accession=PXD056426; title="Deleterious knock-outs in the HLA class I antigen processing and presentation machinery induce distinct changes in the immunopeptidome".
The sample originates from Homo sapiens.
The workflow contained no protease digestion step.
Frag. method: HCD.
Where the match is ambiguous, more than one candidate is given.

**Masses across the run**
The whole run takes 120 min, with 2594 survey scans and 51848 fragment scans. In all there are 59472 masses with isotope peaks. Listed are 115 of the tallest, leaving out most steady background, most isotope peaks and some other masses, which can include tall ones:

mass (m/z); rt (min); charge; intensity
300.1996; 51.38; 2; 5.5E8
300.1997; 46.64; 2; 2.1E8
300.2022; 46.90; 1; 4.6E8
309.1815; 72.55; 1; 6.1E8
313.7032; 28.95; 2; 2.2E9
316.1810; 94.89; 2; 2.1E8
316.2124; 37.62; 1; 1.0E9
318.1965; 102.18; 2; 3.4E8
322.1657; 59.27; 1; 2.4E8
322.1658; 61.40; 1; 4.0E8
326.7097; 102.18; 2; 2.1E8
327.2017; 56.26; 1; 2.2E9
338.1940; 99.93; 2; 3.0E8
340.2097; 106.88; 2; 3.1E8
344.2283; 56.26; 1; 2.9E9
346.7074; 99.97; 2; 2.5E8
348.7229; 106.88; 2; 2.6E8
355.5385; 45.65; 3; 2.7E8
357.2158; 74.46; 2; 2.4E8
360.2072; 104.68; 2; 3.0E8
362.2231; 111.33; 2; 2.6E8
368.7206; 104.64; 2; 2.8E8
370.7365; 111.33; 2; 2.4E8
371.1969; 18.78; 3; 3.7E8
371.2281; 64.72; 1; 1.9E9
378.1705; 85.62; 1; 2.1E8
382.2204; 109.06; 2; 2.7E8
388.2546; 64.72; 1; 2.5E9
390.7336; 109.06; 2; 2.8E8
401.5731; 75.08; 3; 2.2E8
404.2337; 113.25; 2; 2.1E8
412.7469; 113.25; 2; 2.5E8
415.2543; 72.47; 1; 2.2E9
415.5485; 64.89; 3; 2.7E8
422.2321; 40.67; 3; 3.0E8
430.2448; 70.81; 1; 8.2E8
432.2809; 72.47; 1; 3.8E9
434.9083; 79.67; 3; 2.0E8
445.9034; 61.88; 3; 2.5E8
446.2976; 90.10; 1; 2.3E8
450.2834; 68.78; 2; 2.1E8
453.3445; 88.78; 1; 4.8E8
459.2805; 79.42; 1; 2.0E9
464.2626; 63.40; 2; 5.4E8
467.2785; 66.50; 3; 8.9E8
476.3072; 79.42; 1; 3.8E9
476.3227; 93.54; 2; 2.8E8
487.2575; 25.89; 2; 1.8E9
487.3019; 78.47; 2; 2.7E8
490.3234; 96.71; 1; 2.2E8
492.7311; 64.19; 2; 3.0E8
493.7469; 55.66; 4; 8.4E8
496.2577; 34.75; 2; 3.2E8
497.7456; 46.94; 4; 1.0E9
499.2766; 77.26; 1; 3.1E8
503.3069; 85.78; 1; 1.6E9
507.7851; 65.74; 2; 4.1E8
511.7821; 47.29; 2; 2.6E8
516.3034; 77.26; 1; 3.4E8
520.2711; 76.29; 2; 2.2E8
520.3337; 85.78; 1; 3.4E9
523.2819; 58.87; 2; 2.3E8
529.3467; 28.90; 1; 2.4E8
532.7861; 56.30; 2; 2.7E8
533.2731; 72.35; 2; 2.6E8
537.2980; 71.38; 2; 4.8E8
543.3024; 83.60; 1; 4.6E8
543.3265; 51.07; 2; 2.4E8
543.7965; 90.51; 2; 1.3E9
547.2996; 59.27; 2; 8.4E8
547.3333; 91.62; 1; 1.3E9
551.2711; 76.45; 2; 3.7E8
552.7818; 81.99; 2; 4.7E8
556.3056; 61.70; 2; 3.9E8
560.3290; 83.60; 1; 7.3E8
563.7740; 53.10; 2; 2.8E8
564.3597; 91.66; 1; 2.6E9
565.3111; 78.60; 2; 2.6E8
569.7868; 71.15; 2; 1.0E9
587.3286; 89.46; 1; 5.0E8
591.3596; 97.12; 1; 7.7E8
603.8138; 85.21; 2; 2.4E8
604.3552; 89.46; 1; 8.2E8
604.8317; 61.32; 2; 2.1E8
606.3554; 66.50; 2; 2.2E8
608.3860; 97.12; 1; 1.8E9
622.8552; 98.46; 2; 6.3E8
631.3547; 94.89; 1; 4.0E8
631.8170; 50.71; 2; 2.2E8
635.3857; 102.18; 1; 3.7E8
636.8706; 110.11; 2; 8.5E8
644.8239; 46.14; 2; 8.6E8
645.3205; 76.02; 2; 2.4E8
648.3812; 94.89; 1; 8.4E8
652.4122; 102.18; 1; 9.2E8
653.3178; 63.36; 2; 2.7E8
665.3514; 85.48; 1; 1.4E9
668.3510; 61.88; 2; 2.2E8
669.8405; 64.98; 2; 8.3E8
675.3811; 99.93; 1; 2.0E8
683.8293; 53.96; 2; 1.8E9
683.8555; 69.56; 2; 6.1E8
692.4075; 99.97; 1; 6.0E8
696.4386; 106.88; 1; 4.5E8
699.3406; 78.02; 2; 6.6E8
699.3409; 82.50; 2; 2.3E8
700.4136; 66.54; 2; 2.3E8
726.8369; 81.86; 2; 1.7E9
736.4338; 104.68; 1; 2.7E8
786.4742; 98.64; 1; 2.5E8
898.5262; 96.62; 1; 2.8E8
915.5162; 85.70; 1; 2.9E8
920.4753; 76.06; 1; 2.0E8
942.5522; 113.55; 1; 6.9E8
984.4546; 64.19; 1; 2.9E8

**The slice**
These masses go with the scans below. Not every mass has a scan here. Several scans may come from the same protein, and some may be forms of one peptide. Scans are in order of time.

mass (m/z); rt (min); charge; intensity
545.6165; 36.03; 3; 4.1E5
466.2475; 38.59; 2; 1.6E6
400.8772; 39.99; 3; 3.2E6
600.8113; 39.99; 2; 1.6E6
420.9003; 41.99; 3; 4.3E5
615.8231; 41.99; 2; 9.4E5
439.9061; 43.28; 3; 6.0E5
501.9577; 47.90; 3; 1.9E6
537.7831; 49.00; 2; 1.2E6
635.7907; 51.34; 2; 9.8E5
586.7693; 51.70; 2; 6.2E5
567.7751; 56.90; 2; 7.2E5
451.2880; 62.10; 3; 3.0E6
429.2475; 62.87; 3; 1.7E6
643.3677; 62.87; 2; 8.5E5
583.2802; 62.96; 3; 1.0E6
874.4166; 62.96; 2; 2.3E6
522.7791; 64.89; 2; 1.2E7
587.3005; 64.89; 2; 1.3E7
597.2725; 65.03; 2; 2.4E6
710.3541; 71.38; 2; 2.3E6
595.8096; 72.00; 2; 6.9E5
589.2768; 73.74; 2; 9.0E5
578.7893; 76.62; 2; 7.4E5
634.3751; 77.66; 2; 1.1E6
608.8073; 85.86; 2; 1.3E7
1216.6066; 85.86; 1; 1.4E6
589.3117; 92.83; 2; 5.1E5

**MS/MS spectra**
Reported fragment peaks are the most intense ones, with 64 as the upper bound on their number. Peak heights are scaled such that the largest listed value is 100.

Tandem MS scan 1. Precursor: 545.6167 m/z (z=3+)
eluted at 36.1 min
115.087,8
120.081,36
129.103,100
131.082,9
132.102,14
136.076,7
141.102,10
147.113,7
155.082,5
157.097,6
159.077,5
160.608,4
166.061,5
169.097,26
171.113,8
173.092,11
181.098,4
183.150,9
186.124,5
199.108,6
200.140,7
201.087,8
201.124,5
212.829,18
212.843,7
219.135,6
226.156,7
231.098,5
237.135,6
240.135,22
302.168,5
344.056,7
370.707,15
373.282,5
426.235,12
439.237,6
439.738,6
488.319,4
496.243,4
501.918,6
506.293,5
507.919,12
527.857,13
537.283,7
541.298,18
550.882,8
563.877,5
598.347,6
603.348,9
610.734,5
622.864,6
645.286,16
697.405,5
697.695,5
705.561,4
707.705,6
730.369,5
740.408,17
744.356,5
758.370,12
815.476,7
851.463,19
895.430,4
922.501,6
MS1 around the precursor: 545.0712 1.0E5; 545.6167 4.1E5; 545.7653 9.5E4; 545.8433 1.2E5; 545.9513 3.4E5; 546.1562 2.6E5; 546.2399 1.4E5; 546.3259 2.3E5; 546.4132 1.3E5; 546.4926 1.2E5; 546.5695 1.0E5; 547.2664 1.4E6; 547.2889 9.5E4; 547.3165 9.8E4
Marked peaks: 132.102 (y1 +L), 488.319 (y4 +RVT), 603.348 (y5 +D), 740.408 (y6 +H), 370.707 (y6++), 439.237 (y7++ +H), 645.286 (b5), 758.370 (b6 +L), 895.430 (b7 +H), 439.738 (y7++ M+1)
Suggested sequence: RETEELHHDRVTL, probability 99%

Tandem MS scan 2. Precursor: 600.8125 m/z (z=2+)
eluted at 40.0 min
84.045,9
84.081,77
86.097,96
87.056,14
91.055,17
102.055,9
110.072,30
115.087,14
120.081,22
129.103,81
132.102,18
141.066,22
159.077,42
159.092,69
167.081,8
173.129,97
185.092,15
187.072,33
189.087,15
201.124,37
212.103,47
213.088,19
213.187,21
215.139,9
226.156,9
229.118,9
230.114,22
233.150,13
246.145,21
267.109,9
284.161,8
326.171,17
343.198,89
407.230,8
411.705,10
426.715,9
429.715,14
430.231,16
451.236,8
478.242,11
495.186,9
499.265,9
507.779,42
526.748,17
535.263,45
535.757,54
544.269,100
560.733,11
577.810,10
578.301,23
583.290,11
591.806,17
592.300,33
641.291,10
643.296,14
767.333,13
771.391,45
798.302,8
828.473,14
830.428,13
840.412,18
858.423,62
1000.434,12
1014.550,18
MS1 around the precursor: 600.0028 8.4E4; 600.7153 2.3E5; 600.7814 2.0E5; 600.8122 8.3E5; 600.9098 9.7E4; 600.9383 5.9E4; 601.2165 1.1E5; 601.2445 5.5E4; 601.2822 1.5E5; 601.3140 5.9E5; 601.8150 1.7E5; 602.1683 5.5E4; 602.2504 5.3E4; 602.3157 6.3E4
Marked peaks: 132.102 (y1 +L), 246.145 (y2 +N), 343.198 (y3 +P), 430.231 (y4 +S), 828.473 (y7 +NRK), 1014.550 (y8 +W), 507.779 (y8++), 187.072 (b2 +GE), 643.296 (b5 +WNR), 771.391 (b6 +K), 858.423 (b7 +S), 429.715 (b7++), 478.242 (b8++ +P), 535.263 (b9++ +N), 229.118 (y2-NH3), 326.171 (y3-NH3), 499.265 (y8-NH3++), 840.412 (b7-H2O), 526.748 (b9-NH3++), 159.077 (a2), 830.428 (a7), 591.806 (p-H2O++), 592.300 (p-NH3++), 167.081 (internal SP-H2O), 185.092 (internal SP), 212.103 (internal PN), 84.045 (immonium E-H2O), 84.081 (immonium K-NH3), 86.097 (immonium L/I), 87.056 (immonium N), 102.055 (immonium E), 159.092 (immonium W)
Suggested sequence: GEWNRKSPNL, probability 99%

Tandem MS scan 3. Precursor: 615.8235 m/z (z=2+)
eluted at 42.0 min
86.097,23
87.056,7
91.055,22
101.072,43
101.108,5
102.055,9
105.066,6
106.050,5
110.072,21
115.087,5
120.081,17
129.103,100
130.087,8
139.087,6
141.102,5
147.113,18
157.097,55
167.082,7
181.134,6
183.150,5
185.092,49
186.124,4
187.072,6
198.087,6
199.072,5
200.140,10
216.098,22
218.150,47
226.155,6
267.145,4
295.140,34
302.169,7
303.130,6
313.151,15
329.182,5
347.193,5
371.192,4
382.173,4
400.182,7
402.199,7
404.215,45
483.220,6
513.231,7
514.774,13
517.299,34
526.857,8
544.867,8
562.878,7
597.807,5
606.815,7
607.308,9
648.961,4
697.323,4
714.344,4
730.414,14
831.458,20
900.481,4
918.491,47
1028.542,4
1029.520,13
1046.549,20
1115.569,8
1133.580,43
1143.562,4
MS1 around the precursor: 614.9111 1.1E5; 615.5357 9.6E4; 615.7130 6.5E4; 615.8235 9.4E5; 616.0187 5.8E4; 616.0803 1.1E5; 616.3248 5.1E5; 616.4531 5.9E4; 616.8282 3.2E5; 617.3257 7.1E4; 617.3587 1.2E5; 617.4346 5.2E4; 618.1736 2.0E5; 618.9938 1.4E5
Marked peaks: 147.113 (y1 +K), 218.150 (y2 +A), 347.193 (y3 +E), 404.215 (y4 +G), 517.299 (y5 +L), 730.414 (y7 +NV), 831.458 (y8 +T), 918.491 (y9 +S), 1046.549 (y10 +Q), 1133.580 (y11 +S), 185.092 (b2 +PS), 313.151 (b3 +Q), 400.182 (b4 +S), 714.344 (b7 +TNV), 129.103 (y1-H2O), 130.087 (y1-NH3), 200.140 (y2-H2O), 329.182 (y3-H2O), 900.481 (y9-H2O), 1028.542 (y10-H2O), 1029.520 (y10-NH3), 514.774 (y10-H2O++), 1115.569 (y11-H2O), 167.082 (b2-H2O), 295.140 (b3-H2O), 382.173 (b4-H2O), 483.220 (b5-H2O), 697.323 (b7-NH3), 157.097 (a2), 606.815 (p-H2O++), 607.308 (p-NH3++), 187.072 (internal GE), 198.087 (internal SQ-H2O), 216.098 (internal SQ), 303.130 (internal SQS), 371.192 (internal LGEA), 402.199 (internal STNV), 86.097 (immonium L/I), 87.056 (immonium N), 101.072 (immonium Q), 101.108 (immonium K), 102.055 (immonium E)
Suggested sequence: PSQSTNVLGEAK, probability 99%

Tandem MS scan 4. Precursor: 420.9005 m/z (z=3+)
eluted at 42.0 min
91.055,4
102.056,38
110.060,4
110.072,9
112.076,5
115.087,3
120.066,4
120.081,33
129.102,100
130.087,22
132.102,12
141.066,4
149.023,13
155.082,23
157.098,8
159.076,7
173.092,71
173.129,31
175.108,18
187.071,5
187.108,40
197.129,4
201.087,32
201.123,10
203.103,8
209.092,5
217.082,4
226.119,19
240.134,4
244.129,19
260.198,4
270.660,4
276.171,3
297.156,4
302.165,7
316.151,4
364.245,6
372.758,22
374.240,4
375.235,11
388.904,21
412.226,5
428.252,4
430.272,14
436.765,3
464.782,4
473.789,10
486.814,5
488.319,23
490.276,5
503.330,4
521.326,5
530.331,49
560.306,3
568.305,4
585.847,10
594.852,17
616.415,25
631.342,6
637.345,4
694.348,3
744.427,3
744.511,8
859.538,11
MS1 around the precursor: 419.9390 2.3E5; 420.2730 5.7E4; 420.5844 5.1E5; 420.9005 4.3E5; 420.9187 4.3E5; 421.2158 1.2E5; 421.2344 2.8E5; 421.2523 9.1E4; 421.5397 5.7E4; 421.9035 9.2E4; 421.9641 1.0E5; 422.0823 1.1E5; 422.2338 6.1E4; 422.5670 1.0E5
Marked peaks: 132.102 (y1 +L), 260.198 (y2 +K), 374.240 (y3 +N), 560.306 (y5 +AD), 631.342 (y6 +A), 744.427 (y7 +I), 436.765 (y8++ +K), 203.103 (b2 +TT), 428.252 (y8-NH3++), 175.108 (a2)
Suggested sequence: TTADKIAADNKL, probability 90%
Probable second peptide in the scan: AESIDKKISRL, charge 3, m/z 420.58; its peaks: 201.087 (b2), 375.235 (y3), 488.319 (y4), 616.415 (y5), 744.511 (y6), 859.538 (y7)

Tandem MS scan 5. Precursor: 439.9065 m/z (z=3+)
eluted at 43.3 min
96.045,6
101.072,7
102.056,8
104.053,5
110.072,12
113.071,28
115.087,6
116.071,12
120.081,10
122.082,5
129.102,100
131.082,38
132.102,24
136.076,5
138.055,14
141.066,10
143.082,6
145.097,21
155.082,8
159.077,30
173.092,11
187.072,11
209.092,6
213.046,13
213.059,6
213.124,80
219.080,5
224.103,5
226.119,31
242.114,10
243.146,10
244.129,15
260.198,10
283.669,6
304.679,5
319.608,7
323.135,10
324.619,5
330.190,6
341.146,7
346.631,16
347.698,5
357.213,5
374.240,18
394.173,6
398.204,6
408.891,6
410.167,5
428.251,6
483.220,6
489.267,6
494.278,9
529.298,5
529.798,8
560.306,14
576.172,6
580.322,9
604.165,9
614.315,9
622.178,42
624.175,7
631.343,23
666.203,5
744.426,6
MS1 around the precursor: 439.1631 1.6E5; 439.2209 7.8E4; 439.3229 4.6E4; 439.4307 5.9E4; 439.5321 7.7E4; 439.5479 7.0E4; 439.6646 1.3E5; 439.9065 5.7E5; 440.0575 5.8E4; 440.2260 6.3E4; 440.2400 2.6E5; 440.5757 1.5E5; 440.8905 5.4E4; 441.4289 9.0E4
Against scan 4, the neutral mass is about 57.02 Da heavier. Recurring here: that scan's y1, y2, y3, y5, y6 and y7.
Marked peaks: 132.102 (y1 +L), 260.198 (y2 +K), 374.240 (y3 +N), 489.267 (y4 +D), 560.306 (y5 +A), 631.343 (y6 +A), 744.426 (y7 +I), 494.278 (y9++ +DK), 529.798 (y10++ +A), 580.322 (y11++ +T), 159.077 (b2 +GT), 357.213 (y3-NH3), 614.315 (y6-NH3), 428.251 (y8-NH3++), 141.066 (b2-H2O), 242.114 (b3-H2O), 131.082 (a2)
Suggested sequence: GTTADKIAADNKL, probability 99%

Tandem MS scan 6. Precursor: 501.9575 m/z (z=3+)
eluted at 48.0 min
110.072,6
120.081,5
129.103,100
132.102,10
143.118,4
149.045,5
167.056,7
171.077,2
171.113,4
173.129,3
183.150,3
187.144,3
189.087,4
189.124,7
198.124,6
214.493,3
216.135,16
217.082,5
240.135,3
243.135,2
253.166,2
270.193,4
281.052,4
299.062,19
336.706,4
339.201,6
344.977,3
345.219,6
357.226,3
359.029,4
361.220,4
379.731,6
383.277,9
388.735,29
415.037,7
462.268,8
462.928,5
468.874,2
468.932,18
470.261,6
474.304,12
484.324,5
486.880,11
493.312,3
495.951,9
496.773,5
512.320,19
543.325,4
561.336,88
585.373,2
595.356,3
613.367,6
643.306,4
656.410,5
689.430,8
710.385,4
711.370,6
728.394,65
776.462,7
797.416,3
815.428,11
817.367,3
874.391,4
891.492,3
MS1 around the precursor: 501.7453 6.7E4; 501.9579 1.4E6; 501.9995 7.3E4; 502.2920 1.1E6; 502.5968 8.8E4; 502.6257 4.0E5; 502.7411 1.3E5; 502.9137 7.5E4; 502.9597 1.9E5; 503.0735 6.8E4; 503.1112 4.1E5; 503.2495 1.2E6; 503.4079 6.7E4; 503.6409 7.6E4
Marked peaks: 361.220 (y3 +RSV), 474.304 (y4 +L), 561.336 (y5 +S), 689.430 (y6 +K), 345.219 (y6++), 776.462 (y7 +S), 388.735 (y7++), 891.492 (y8 +D), 496.773 (y9++ +T), 270.193 (b2 +RL), 383.277 (b3 +L), 512.320 (b4 +E), 613.367 (b5 +T), 728.394 (b6 +D), 815.428 (b7 +S), 543.325 (y5-H2O), 336.706 (y6-NH3++), 379.731 (y7-H2O++), 253.166 (b2-NH3), 595.356 (b5-H2O), 710.385 (b6-H2O), 711.370 (b6-NH3), 797.416 (b7-H2O), 484.324 (a4), 585.373 (a5), 495.951 (p-H2O+++), 189.087 (internal TD-CO), 198.124 (internal SK-H2O), 216.135 (internal SK), 217.082 (internal TD), 243.135 (internal LE), 357.226 (internal SLR)
Suggested sequence: RLLETDSKSLRSV, probability 99%

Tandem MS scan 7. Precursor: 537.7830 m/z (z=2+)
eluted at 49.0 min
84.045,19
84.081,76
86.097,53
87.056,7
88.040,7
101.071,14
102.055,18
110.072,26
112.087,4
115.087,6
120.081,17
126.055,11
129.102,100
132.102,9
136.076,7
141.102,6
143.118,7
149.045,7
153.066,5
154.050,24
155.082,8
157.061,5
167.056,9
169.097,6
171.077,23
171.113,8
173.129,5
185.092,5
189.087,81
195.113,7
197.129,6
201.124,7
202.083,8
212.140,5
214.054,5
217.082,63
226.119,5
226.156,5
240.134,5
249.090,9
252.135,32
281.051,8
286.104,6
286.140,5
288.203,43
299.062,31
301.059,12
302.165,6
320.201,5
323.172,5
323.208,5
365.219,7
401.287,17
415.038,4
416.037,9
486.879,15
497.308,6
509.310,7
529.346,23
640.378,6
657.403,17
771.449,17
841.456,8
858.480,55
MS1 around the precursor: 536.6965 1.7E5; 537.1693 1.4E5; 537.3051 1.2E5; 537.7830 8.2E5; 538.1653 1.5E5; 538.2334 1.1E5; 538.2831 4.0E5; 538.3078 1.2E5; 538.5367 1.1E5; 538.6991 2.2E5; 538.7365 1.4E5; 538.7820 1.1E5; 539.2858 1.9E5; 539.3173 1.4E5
Marked peaks: 132.102 (y1 +L), 288.203 (y2 +R), 401.287 (y3 +I), 529.346 (y4 +Q), 657.403 (y5 +Q), 771.449 (y6 +N), 858.480 (y7 +S), 217.082 (b2 +SE), 640.378 (y5-NH3), 841.456 (y7-NH3), 286.104 (b3-H2O), 189.087 (a2), 84.045 (immonium E-H2O), 86.097 (immonium L/I), 87.056 (immonium N), 101.071 (immonium Q), 102.055 (immonium E), 112.087 (immonium R-NH3)
Suggested sequence: SESNQQIRL, probability 99%

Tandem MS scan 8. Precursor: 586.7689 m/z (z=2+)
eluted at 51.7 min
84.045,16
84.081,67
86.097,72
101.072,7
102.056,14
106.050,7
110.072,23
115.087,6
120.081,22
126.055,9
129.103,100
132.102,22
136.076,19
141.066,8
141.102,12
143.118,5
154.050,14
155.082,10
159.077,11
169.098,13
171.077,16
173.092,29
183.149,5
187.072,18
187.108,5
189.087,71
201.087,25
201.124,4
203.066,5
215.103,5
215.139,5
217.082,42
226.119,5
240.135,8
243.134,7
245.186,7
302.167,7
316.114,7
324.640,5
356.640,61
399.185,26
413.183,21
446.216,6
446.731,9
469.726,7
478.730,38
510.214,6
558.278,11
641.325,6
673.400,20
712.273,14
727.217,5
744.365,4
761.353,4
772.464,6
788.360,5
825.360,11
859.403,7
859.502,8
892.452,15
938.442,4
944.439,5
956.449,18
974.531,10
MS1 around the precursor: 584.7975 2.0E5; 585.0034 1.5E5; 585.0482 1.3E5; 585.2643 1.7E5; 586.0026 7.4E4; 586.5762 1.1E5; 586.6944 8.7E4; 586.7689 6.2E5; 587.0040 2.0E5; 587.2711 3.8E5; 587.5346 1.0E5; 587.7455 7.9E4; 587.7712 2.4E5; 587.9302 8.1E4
Marked peaks: 132.102 (y1 +L), 245.186 (y2 +L), 641.325 (y6), 788.360 (y7 +M(+15.99)), 859.403 (y8 +A), 956.449 (y9 +P), 478.730 (y9++), 217.082 (b2 +SE), 892.452 (y9-CH4SO), 938.442 (y9-H2O), 446.731 (y9-CH4SO++), 469.726 (y9-H2O++), 189.087 (a2), 510.214 (internal PAM(+15.99)GH), 84.045 (immonium E-H2O), 86.097 (immonium L/I), 102.056 (immonium E), 110.072 (immonium H)
Suggested sequence: SEPAM(+15.99)GHSDLL, probability 99%

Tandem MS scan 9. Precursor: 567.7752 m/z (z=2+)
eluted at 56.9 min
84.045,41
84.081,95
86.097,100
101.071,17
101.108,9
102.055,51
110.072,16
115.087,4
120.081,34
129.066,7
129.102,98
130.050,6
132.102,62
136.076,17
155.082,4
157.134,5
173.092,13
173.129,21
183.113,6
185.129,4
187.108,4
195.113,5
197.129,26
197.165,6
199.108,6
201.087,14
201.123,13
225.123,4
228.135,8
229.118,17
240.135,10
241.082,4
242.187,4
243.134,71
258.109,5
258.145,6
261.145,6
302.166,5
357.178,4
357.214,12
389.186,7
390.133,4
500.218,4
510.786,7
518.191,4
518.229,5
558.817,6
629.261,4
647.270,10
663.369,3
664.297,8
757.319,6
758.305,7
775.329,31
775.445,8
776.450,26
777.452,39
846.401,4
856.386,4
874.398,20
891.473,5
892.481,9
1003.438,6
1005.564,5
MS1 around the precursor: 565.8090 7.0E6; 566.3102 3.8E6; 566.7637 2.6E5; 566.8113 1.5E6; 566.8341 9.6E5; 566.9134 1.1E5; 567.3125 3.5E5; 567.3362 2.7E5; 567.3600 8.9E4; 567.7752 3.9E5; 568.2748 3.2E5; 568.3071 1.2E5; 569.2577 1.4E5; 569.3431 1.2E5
Marked peaks: 132.102 (y1 +I), 261.145 (y2 +E), 258.145 (b2 +KE), 389.186 (b3 +M), 518.229 (b4 +E), 647.270 (b5 +E), 775.329 (b6 +Q), 874.398 (b7 +V), 1003.438 (b8 +E), 243.134 (y2-H2O), 240.135 (b2-H2O), 500.218 (b4-H2O), 629.261 (b5-H2O), 757.319 (b6-H2O), 758.305 (b6-NH3), 856.386 (b7-H2O), 101.108 (a1), 846.401 (a7), 357.178 (internal EQV), 390.133 (internal EME), 518.191 (internal MEEQ), 84.045 (immonium E-H2O), 84.081 (immonium K-NH3), 86.097 (immonium L/I), 101.071 (immonium Q), 102.055 (immonium E)
Suggested sequence: KEMEEQVEI, probability 99%

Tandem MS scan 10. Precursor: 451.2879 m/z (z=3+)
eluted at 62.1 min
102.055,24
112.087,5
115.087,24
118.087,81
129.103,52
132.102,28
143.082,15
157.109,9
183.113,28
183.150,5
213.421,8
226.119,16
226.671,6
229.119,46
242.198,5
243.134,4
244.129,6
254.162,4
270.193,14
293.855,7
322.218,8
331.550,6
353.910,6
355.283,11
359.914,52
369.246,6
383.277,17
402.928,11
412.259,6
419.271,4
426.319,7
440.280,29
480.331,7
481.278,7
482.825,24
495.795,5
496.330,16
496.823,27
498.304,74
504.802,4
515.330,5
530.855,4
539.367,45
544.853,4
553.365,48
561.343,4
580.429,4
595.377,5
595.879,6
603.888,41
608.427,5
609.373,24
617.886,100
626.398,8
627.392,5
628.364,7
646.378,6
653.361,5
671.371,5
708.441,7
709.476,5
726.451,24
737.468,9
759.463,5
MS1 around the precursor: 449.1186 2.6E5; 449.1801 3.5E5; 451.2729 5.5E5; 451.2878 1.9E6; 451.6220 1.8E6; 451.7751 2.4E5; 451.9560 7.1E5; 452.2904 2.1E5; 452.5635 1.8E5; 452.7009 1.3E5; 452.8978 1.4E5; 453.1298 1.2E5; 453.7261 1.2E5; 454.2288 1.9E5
Marked peaks: 118.087 (y1 +V), 726.451 (y6), 270.193 (b2 +RI), 383.277 (b3 +I), 498.304 (b4 +D), 626.398 (b5 +K), 440.280 (b7++ +PR), 496.823 (b8++ +I), 553.365 (b9++ +I), 617.886 (b10++ +E), 229.119 (y2-H2O), 708.441 (y6-H2O), 481.278 (b4-NH3), 609.373 (b5-NH3), 544.853 (b9-NH3++), 242.198 (a2), 355.283 (a3), 243.134 (internal IE), 244.129 (internal DK), 254.162 (internal PR), 480.331 (internal PRII), 102.055 (immonium E), 112.087 (immonium R-NH3)
Suggested sequence: RIIDKPRIIEV, probability 99%

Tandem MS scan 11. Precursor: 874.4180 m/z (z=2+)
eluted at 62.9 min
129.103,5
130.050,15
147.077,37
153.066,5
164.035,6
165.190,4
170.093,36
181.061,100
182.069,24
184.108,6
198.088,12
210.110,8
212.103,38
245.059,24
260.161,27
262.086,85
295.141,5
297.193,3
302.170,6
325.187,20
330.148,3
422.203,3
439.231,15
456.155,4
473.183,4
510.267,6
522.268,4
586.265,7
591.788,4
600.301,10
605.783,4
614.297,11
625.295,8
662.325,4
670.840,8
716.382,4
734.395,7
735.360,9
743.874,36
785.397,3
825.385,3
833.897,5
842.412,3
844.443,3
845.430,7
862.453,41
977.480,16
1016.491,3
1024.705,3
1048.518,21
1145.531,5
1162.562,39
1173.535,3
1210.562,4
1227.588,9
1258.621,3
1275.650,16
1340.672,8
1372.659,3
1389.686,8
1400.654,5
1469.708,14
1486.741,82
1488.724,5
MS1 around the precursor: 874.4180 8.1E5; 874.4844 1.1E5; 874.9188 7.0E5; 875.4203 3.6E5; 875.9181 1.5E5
Marked peaks: 147.077 (y1 +Q), 260.161 (y2 +I), 734.395 (y6), 862.453 (y7 +Q), 977.480 (y8 +D), 1048.518 (y9 +A), 1162.562 (y10 +N), 1275.650 (y11 +L), 1389.686 (y12 +N), 1486.741 (y13 +P), 743.874 (y13++), 262.086 (b2 +NM(+15.99)), 473.183 (b4 +PN), 586.265 (b5 +L), 130.050 (y1-NH3), 845.430 (y7-NH3), 1145.531 (y10-NH3), 1258.621 (y11-NH3), 1372.659 (y12-NH3), 1469.708 (y13-NH3), 735.360 (y13-NH3++), 198.088 (b2-CH4SO), 245.059 (b2-NH3), 295.141 (b3-CH4SO), 456.155 (b4-NH3), 522.268 (b5-CH4SO), 842.412 (p-CH4SO++), 184.108 (internal PN-CO), 212.103 (internal PN), 325.187 (internal PNL), 439.231 (internal PNLN), 510.267 (internal PNLNA), 625.295 (internal PNLNAD)
Suggested sequence: NM(+15.99)PNLNADQRNGFIQ, probability 99%

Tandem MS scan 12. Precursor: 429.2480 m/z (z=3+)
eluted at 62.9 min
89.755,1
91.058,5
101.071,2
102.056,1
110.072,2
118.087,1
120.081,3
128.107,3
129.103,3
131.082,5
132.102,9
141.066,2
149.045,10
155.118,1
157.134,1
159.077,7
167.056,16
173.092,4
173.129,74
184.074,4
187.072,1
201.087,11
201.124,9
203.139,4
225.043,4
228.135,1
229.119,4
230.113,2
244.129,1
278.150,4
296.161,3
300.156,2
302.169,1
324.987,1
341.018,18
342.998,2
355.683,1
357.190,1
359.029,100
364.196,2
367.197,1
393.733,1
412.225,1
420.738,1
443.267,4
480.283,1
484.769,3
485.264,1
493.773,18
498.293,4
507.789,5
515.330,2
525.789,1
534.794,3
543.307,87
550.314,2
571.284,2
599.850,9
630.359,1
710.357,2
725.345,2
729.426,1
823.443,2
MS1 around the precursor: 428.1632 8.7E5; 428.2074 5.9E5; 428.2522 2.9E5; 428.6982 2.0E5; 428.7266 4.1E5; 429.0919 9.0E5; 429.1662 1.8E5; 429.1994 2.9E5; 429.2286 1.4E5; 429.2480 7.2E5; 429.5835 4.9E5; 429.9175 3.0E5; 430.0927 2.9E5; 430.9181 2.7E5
Marked peaks: 118.087 (y1 +V), 515.330 (y4 +RLQ), 630.359 (y5 +D), 729.426 (y6 +V), 443.267 (y7++ +R), 507.789 (y8++ +E), 543.307 (y9++ +A), 599.850 (y10++ +L), 201.124 (b2 +SL), 228.135 (y2-H2O), 229.119 (y2-NH3), 534.794 (y9-NH3++), 173.129 (a2), 173.092 (internal AE-CO), 201.087 (internal AE), 357.190 (internal AER), 101.071 (immonium Q), 102.056 (immonium E)
Suggested sequence: SLAERVDRLQV, probability 99%

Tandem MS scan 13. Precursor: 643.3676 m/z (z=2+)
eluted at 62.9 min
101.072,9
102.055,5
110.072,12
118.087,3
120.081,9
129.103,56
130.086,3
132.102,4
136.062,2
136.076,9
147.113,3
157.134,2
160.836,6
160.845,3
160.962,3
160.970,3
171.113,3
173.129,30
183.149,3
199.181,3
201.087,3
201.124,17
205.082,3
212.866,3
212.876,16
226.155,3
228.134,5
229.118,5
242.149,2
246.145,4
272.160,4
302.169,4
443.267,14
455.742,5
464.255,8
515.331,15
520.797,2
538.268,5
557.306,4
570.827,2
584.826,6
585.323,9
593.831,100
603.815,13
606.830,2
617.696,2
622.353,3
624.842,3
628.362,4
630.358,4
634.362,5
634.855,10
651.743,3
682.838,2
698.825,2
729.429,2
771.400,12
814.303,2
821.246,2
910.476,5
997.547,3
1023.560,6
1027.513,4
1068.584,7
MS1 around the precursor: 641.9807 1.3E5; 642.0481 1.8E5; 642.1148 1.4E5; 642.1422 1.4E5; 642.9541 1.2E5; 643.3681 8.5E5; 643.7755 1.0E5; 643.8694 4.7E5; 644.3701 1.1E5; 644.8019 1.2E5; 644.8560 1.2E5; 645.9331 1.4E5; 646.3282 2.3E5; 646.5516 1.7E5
The same neutral mass as scan 12, in a different charge state and at about the same time. Recurring here: that scan's b2, y1, y4, y5, y6 and y7++.
Marked peaks: 118.087 (y1 +V), 246.145 (y2 +Q), 515.331 (y4 +RL), 630.358 (y5 +D), 729.429 (y6 +V), 443.267 (y7++ +R), 201.124 (b2 +SL), 272.160 (b3 +A), 557.306 (b5 +ER), 771.400 (b7 +VD), 464.255 (b8++ +R), 520.797 (b9++ +L), 584.826 (b10++ +Q), 228.134 (y2-H2O), 229.118 (y2-NH3), 997.547 (y8-NH3), 1068.584 (y9-NH3), 910.476 (b8-NH3), 455.742 (b8-NH3++), 1023.560 (b9-NH3), 173.129 (a2), 634.362 (p-H2O++), 634.855 (p-NH3++), 101.072 (immonium Q), 102.055 (immonium E), 585.323 (b10++ M+1)
Suggested sequence: SLAERVDRLQV, probability 99%

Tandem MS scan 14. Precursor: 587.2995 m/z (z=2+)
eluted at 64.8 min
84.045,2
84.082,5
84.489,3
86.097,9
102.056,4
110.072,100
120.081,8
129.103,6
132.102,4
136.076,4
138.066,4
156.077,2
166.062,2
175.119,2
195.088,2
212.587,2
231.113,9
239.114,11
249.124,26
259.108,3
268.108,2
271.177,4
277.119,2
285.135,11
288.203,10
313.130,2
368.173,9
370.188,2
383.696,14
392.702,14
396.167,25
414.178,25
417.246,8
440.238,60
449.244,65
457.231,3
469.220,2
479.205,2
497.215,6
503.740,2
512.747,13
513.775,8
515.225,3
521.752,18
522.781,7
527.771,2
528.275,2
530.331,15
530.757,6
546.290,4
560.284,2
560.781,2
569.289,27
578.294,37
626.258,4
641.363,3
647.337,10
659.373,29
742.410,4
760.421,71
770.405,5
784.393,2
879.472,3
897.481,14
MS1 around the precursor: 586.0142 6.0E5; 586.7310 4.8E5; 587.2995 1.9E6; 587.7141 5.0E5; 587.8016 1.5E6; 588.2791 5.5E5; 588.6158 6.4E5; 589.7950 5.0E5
Marked peaks: 132.102 (y1 +L), 288.203 (y2 +R), 417.246 (y3 +E), 530.331 (y4 +L), 659.373 (y5 +E), 760.421 (y6 +T), 897.481 (y7 +H), 449.244 (y7++), 522.781 (y8++ +F), 277.119 (b2 +EF), 414.178 (b3 +H), 515.225 (b4 +T), 521.752 (b8++), 271.177 (y2-NH3), 641.363 (y5-H2O), 742.410 (y6-H2O), 879.472 (y7-H2O), 440.238 (y7-H2O++), 513.775 (y8-H2O++), 259.108 (b2-H2O), 396.167 (b3-H2O), 497.215 (b4-H2O), 626.258 (b5-H2O), 512.747 (b8-H2O++), 102.056 (a1), 249.124 (a2), 578.294 (p-H2O++), 239.114 (internal HT), 285.135 (internal FH), 528.275 (internal ELER), 84.045 (immonium E-H2O), 86.097 (immonium L/I), 110.072 (immonium H), 120.081 (immonium F)
Suggested sequence: EFHTELERL, probability 99%

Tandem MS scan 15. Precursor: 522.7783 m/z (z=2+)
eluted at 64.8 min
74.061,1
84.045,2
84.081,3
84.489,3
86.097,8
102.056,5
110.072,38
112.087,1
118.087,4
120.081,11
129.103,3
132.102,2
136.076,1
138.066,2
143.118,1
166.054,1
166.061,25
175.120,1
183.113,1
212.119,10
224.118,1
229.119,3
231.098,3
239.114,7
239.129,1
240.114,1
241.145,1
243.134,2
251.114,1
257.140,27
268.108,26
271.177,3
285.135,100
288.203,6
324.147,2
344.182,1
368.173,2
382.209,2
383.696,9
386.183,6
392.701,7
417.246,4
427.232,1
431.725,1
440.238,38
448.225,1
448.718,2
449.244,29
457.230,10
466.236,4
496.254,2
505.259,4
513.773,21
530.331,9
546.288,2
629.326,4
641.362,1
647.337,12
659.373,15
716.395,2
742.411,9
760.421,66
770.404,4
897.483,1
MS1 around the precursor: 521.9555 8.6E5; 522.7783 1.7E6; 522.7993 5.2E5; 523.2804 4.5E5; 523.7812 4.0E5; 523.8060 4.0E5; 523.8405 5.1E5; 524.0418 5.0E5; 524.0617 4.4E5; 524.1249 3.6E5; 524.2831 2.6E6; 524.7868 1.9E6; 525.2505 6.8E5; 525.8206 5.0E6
Compared with scan 14, this peptide measures about 129.04 Da lighter. Shared peaks include that scan's y1, y2, y3, y4, y5, y6, y7 and y7++. Moved by the same mass, divided by the ion's charge: scan 14's b3 to 285.135 (b2 here), b4 to 386.183 (b3 here), b8++ to 457.230 (b7++ here).
Marked peaks: 132.102 (y1 +L), 288.203 (y2 +R), 417.246 (y3 +E), 530.331 (y4 +L), 659.373 (y5 +E), 760.421 (y6 +T), 897.483 (y7 +H), 449.244 (y7++), 285.135 (b2 +FH), 386.183 (b3 +T), 457.230 (b7++), 271.177 (y2-NH3), 641.362 (y5-H2O), 742.411 (y6-H2O), 440.238 (y7-H2O++), 368.173 (b3-H2O), 448.225 (b7-H2O++), 448.718 (b7-NH3++), 257.140 (a2), 513.773 (p-H2O++), 231.098 (internal TE), 239.114 (internal HT), 243.134 (internal EL), 344.182 (internal TEL), 74.061 (immonium T), 84.045 (immonium E-H2O), 86.097 (immonium L/I), 102.056 (immonium E), 110.072 (immonium H), 112.087 (immonium R-NH3), 120.081 (immonium F)
Suggested sequence: FHTELERL, probability 99%

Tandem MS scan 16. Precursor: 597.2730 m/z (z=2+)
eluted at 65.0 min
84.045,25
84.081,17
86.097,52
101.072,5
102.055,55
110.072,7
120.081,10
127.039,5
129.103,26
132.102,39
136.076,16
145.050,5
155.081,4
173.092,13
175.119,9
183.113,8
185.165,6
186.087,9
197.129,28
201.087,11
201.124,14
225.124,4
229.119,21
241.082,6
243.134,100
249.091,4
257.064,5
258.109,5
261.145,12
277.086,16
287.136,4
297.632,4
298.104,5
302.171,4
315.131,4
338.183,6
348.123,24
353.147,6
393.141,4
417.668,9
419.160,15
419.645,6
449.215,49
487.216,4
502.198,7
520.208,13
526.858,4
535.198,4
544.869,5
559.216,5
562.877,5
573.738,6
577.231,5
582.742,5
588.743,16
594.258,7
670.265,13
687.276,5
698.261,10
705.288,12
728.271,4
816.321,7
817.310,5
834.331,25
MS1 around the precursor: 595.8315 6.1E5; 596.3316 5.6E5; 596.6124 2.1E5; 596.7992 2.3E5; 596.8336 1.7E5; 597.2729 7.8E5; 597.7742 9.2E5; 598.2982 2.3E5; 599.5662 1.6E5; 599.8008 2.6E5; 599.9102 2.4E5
Marked peaks: 132.102 (y1 +L), 261.145 (y2 +E), 277.086 (b2 +M(+15.99)E), 348.123 (b3 +A), 419.160 (b4 +A), 520.208 (b5 +T), 577.231 (b6 +G), 705.288 (b7 +Q), 834.331 (b8 +E), 243.134 (y2-H2O), 502.198 (b5-H2O), 559.216 (b6-H2O), 687.276 (b7-H2O), 816.321 (b8-H2O), 817.310 (b8-NH3), 249.091 (a2), 155.081 (internal AT-H2O), 173.092 (internal AT), 186.087 (internal GQ), 201.087 (internal EA), 201.124 (internal EV-CO), 229.119 (internal EV), 258.109 (internal QE), 287.136 (internal TGQ), 315.131 (internal GQE), 84.045 (immonium E-H2O), 86.097 (immonium L/I), 101.072 (immonium Q), 102.055 (immonium E)
Suggested sequence: M(+15.99)EAATGQEVEL, probability 99%

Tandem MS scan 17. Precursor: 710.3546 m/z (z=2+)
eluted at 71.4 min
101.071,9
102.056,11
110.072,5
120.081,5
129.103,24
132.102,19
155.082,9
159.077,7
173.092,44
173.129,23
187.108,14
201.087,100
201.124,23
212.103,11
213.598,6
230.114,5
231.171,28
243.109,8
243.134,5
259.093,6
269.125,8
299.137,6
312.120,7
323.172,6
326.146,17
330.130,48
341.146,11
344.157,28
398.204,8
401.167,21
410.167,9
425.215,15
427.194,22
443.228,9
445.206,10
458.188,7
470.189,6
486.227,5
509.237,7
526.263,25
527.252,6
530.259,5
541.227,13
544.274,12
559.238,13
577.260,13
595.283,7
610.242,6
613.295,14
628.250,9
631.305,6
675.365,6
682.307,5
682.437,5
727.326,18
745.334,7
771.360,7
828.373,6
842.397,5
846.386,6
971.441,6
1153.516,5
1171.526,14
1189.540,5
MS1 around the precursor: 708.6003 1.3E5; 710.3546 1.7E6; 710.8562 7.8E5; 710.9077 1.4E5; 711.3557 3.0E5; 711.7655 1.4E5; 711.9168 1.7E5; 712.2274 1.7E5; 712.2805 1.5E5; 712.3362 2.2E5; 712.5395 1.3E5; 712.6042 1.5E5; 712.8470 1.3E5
Marked peaks: 132.102 (y1 +L), 231.171 (y2 +V), 675.365 (y7), 201.087 (b2 +AE), 330.130 (b3 +E), 401.167 (b4 +A), 458.188 (b5 +G), 559.238 (b6 +T), 745.334 (b8 +SV), 846.386 (b9 +T), 1189.540 (b13), 312.120 (b3-H2O), 541.227 (b6-H2O), 727.326 (b8-H2O), 828.373 (b9-H2O), 1171.526 (b13-H2O), 173.092 (a2), 159.077 (internal GT), 173.129 (internal VT-CO), 187.108 (internal SV), 201.124 (internal VT), 212.103 (internal QT-H2O), 230.114 (internal QT), 243.109 (internal GGQ), 259.093 (internal EE), 344.157 (internal TGGQ), 101.071 (immonium Q), 102.056 (immonium E)
Suggested sequence: AEEAGTSVTGGQTVL, probability 99%

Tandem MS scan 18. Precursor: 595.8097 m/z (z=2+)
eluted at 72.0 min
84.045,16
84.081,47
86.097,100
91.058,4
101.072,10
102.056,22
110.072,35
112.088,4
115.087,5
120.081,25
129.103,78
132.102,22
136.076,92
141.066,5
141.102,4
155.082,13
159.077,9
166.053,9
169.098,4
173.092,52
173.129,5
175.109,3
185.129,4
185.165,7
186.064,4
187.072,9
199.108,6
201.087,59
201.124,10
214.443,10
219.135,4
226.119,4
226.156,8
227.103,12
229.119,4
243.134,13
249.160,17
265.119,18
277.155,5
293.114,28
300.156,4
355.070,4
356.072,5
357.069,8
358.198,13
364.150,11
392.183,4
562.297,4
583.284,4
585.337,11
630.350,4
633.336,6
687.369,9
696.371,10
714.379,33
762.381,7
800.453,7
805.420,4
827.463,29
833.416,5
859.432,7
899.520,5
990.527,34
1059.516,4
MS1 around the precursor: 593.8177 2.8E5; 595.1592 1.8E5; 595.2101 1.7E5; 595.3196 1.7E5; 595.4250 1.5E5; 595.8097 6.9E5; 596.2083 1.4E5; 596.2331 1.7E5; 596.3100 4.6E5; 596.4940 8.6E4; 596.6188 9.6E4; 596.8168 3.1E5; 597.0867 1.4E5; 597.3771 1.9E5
Marked peaks: 132.102 (y1 +L), 358.198 (y3 +PE), 585.337 (y5 +RA), 714.379 (y6 +E), 827.463 (y7 +L), 990.527 (y8 +Y), 201.087 (b2 +AE), 364.150 (b3 +Y), 762.381 (b6 +LER), 833.416 (b7 +A), 1059.516 (b9 +PE), 243.134 (y2-H2O), 696.371 (y6-H2O), 173.092 (a2), 805.420 (a7), 141.102 (internal AP-CO), 169.098 (internal AP), 199.108 (internal PE-CO), 227.103 (internal PE), 249.160 (internal YL-CO), 265.119 (internal EY-CO), 277.155 (internal YL), 293.114 (internal EY), 562.297 (internal YLER), 84.045 (immonium E-H2O), 86.097 (immonium L/I), 102.056 (immonium E), 112.088 (immonium R-NH3), 136.076 (immonium Y)
Suggested sequence: AEYLERAPEL, probability 99%

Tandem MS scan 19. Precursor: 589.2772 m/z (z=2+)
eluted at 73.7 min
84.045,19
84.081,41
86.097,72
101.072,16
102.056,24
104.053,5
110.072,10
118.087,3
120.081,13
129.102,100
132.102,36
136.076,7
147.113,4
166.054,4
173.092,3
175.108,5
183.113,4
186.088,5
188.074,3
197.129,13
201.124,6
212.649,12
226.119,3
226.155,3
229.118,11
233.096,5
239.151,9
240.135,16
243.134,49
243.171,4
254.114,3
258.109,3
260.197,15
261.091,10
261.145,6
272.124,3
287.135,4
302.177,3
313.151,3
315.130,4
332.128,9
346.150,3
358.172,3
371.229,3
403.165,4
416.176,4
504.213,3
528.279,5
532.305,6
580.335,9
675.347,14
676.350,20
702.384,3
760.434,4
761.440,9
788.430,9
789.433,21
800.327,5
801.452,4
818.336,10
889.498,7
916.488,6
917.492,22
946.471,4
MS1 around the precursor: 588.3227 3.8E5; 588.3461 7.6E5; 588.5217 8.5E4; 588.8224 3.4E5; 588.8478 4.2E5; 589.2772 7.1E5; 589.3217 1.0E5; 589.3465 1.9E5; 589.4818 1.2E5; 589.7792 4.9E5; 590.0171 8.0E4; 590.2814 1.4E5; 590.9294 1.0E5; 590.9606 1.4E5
Relative to scan 16, the neutral mass is about 15.99 Da lighter. The peaks in common include scan 16's y1 and y2. Shifted by that mass: that scan's b2 to 261.091, b3 to 332.128, b4 to 403.165, b5 to 504.213, b8 to 818.336.
Marked peaks: 132.102 (y1 +L), 261.145 (y2 +E), 261.091 (b2 +ME), 332.128 (b3 +A), 403.165 (b4 +A), 504.213 (b5 +T), 818.336 (b8 +GQE), 243.134 (y2-H2O), 800.327 (b8-H2O), 233.096 (a2), 254.114 (internal EAA-H2O), 272.124 (internal EAA), 287.135 (internal TGQ), 315.130 (internal GQE), 358.172 (internal ATGQ), 416.176 (internal TGQE), 84.045 (immonium E-H2O), 86.097 (immonium L/I), 101.072 (immonium Q), 102.056 (immonium E), 104.053 (immonium M)
Suggested sequence: MEAATGQEVEL, probability 99%
Probable second peptide in the scan: REELFIQKL, charge 2, m/z 588.35; its peaks: 260.197 (y2), 528.279 (b4), 675.347 (b5), 788.430 (b6), 916.488 (b7)

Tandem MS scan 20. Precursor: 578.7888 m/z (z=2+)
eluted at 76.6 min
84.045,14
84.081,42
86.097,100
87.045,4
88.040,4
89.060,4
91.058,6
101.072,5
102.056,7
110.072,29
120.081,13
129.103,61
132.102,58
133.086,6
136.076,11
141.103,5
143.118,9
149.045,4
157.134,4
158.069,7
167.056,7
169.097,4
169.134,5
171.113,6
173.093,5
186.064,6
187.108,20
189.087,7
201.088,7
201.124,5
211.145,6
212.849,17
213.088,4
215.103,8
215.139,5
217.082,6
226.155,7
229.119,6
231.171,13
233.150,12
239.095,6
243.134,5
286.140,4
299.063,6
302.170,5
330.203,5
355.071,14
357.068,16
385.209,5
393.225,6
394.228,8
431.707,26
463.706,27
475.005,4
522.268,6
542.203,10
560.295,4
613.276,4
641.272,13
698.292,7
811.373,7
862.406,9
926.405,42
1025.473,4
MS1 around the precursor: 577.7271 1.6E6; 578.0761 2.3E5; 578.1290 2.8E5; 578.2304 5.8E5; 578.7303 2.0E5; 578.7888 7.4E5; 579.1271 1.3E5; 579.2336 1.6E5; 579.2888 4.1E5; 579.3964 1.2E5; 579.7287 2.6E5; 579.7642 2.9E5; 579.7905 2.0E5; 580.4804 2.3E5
Marked peaks: 132.102 (y1 +L), 231.171 (y2 +V), 542.203 (b4), 641.272 (b5 +V), 698.292 (b6 +G), 811.373 (b7 +I), 926.405 (b8 +D), 463.706 (b8++), 1025.473 (b9 +V), 213.088 (b2-CH4SO), 862.406 (b8-CH4SO), 613.276 (a5), 286.140 (internal GID), 385.209 (internal VGID), 84.045 (immonium E-H2O), 86.097 (immonium L/I), 88.040 (immonium D), 101.072 (immonium Q), 102.056 (immonium E), 110.072 (immonium H)
Suggested sequence: M(+15.99)EQHVGIDVL, probability 99%

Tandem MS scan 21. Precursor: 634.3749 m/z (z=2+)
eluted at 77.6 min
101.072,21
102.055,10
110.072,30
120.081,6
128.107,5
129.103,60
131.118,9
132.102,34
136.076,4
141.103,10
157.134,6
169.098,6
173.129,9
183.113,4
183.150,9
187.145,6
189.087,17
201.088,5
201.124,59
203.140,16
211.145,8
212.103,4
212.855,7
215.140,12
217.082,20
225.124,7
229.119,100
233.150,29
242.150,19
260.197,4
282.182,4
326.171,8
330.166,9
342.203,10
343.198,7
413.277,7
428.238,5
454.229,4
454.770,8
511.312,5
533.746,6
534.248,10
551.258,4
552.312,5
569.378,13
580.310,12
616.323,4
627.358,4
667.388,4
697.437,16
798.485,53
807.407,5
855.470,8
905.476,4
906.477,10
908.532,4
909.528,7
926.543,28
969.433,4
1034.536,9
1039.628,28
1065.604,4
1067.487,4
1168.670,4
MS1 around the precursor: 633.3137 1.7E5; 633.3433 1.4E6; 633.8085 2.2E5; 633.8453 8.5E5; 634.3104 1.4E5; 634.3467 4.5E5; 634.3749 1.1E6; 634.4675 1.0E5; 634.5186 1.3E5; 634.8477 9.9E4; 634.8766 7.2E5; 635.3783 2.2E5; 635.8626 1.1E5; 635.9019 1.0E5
Marked peaks: 132.102 (y1 +L), 203.140 (y2 +A), 413.277 (y4 +PI), 569.378 (y5 +R), 697.437 (y6 +Q), 798.485 (y7 +T), 926.543 (y8 +Q), 1039.628 (y9 +L), 1168.670 (y10 +E), 229.119 (b2 +VE), 342.203 (b3 +L), 855.470 (b7), 428.238 (b7++), 1065.604 (b9 +PI), 908.532 (y8-H2O), 454.770 (y8-H2O++), 511.312 (y9-H2O++), 201.124 (a2), 183.150 (internal PI-CO), 211.145 (internal PI), 242.150 (internal LQ), 282.182 (internal PIA), 343.198 (internal LQT), 101.072 (immonium Q), 102.055 (immonium E)
Suggested sequence: VELQTQRPIAL, probability 99%

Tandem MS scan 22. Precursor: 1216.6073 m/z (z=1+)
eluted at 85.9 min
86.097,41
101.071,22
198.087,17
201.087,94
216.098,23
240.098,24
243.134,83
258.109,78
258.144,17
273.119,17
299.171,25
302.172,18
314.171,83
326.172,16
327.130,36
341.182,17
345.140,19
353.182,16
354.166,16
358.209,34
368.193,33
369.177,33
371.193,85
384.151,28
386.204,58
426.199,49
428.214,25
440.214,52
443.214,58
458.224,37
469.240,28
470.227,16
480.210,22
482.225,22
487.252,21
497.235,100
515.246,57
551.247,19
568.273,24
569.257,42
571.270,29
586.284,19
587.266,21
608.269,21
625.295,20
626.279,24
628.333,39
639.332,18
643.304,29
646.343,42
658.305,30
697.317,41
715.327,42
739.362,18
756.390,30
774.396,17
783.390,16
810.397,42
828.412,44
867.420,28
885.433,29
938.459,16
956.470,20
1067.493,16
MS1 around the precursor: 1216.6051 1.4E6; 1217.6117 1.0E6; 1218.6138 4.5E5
Marked peaks: 646.343 (y7), 774.396 (y8 +Q), 201.087 (b2 +AE), 314.171 (b3 +L), 443.214 (b4 +E), 571.270 (b5 +Q), 658.305 (b6 +S), 715.327 (b7 +G), 828.412 (b8 +L), 885.433 (b9 +G), 956.470 (b10 +A), 243.134 (y2-H2O), 371.193 (y4-H2O), 628.333 (y7-H2O), 756.390 (y8-H2O), 697.317 (b7-H2O), 810.397 (b8-H2O), 867.420 (b9-H2O), 938.459 (b10-H2O), 1067.493 (b11-H2O), 240.098 (internal GAE-H2O), 258.109 (internal GAE), 258.144 (internal SGL), 273.119 (internal QSG), 299.171 (internal GLGA), 327.130 (internal EQS-H2O), 345.140 (internal EQS), 386.204 (internal QSGL), 458.224 (internal LEQS), 86.097 (immonium L/I), 101.071 (immonium Q)
Suggested sequence: AELEQSGLGAEL, probability 99%

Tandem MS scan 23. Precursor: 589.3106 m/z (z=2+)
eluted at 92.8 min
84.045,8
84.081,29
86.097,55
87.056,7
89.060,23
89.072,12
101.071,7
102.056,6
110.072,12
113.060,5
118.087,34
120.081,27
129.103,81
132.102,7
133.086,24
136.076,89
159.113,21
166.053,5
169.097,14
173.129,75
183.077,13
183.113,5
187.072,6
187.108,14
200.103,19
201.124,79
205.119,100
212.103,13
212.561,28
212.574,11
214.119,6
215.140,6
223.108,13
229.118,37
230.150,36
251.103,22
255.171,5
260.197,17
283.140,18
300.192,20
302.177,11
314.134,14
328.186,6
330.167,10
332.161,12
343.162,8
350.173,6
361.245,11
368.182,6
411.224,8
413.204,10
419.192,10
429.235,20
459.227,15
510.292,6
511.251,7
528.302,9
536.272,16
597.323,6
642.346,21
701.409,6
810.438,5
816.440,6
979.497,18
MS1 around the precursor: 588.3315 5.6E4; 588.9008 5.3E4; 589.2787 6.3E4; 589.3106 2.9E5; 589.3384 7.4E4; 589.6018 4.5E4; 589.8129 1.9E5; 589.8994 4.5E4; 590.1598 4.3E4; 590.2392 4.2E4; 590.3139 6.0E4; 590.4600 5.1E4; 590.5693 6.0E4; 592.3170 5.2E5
Marked peaks: 118.087 (y1 +V), 205.119 (y2 +S), 368.182 (y3 +Y), 536.272 (y5 +PA), 201.124 (b2 +SL), 300.192 (b3 +V), 429.235 (b4 +E), 528.302 (b5 +V), 642.346 (b6 +N), 810.438 (b8 +PA), 187.108 (y2-H2O), 350.173 (y3-H2O), 183.113 (b2-H2O), 411.224 (b4-H2O), 510.292 (b5-H2O), 173.129 (a2), 169.097 (internal PA), 212.103 (internal NP), 214.119 (internal VN), 223.108 (internal YS-CO), 229.118 (internal VE), 251.103 (internal YS), 283.140 (internal NPA), 328.186 (internal VEV), 332.161 (internal PAY), 343.162 (internal EVN), 419.192 (internal PAYS), 84.045 (immonium E-H2O), 86.097 (immonium L/I), 87.056 (immonium N), 102.056 (immonium E), 136.076 (immonium Y)
Suggested sequence: SLVEVNPAYSV, probability 99%

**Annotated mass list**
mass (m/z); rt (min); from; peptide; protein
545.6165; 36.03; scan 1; RETEELHHDRVTL; EDF1
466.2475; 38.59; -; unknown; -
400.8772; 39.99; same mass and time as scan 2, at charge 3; GEWNRKSPNL; PSMD8
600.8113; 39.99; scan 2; GEWNRKSPNL; PSMD8
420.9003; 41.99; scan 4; TTADKIAADNKL; spa of Staphylococcus aureus, a contaminant
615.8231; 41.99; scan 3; PSQSTNVLGEAK; spa of Staphylococcus aureus, a contaminant
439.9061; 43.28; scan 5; GTTADKIAADNKL; spa of Staphylococcus aureus, a contaminant
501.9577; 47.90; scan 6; RLLETDSKSLRSV; EVI5
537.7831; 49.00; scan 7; SESNQQIRL; FAM184A
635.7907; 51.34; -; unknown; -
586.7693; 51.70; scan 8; SEPAM(+15.99)GHSDLL; IFT81
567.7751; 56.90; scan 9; KEMEEQVEI; EVI5
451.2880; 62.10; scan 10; RIIDKPRIIEV; SEPHS1
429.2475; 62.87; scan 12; SLAERVDRLQV; WASF2
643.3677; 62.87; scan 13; SLAERVDRLQV; WASF2
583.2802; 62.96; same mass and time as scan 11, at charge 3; NM(+15.99)PNLNADQRNGFIQ; spa of Staphylococcus aureus, a contaminant
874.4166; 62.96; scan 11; NM(+15.99)PNLNADQRNGFIQ; spa of Staphylococcus aureus, a contaminant
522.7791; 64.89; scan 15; FHTELERL; PSMD8
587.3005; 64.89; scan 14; EFHTELERL; PSMD8
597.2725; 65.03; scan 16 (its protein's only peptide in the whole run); M(+15.99)EAATGQEVEL; PSMD11 (rests on one peptide)
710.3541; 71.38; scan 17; AEEAGTSVTGGQTVL; SEPHS1
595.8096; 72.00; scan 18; AEYLERAPEL; XRN1
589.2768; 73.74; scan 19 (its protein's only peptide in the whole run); MEAATGQEVEL; PSMD11 (rests on one peptide)
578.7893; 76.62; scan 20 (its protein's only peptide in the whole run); M(+15.99)EQHVGIDVL; ATP11A (rests on one peptide)
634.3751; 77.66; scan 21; VELQTQRPIAL; HBS1L
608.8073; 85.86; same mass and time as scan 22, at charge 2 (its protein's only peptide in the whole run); AELEQSGLGAEL; ATPAF1 (rests on one peptide)
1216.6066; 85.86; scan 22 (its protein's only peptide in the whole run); AELEQSGLGAEL; ATPAF1 (rests on one peptide)
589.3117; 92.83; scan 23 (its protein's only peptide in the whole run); SLVEVNPAYSV; TMEM129 (rests on one peptide)

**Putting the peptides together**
- Scans 2, 14 and 15: 3 peptides of 26S proteasome non-ATPase regulatory subunit 8 (PSMD8, P48556). These scans cover residues 100-109 and 207-215 of its 350 residues.
- Scans 3, 4, 5 and 11: 4 peptides of Immunoglobulin G-binding protein A (spa, P38507, Staphylococcus aureus), a common contaminant. These scans cover residues 52-66, 133-144 and 431-443 of its 508 residues.
- Scans 6 and 9: 2 peptides of Ecotropic viral integration site 5 protein homolog (EVI5, O60447). These scans cover residues 94-106 and 421-429 of its 810 residues.
- Scans 10 and 17: 2 peptides of Selenide, water dikinase 1 (SEPHS1, P49903). These scans cover residues 152-166 and 365-375 of its 392 residues.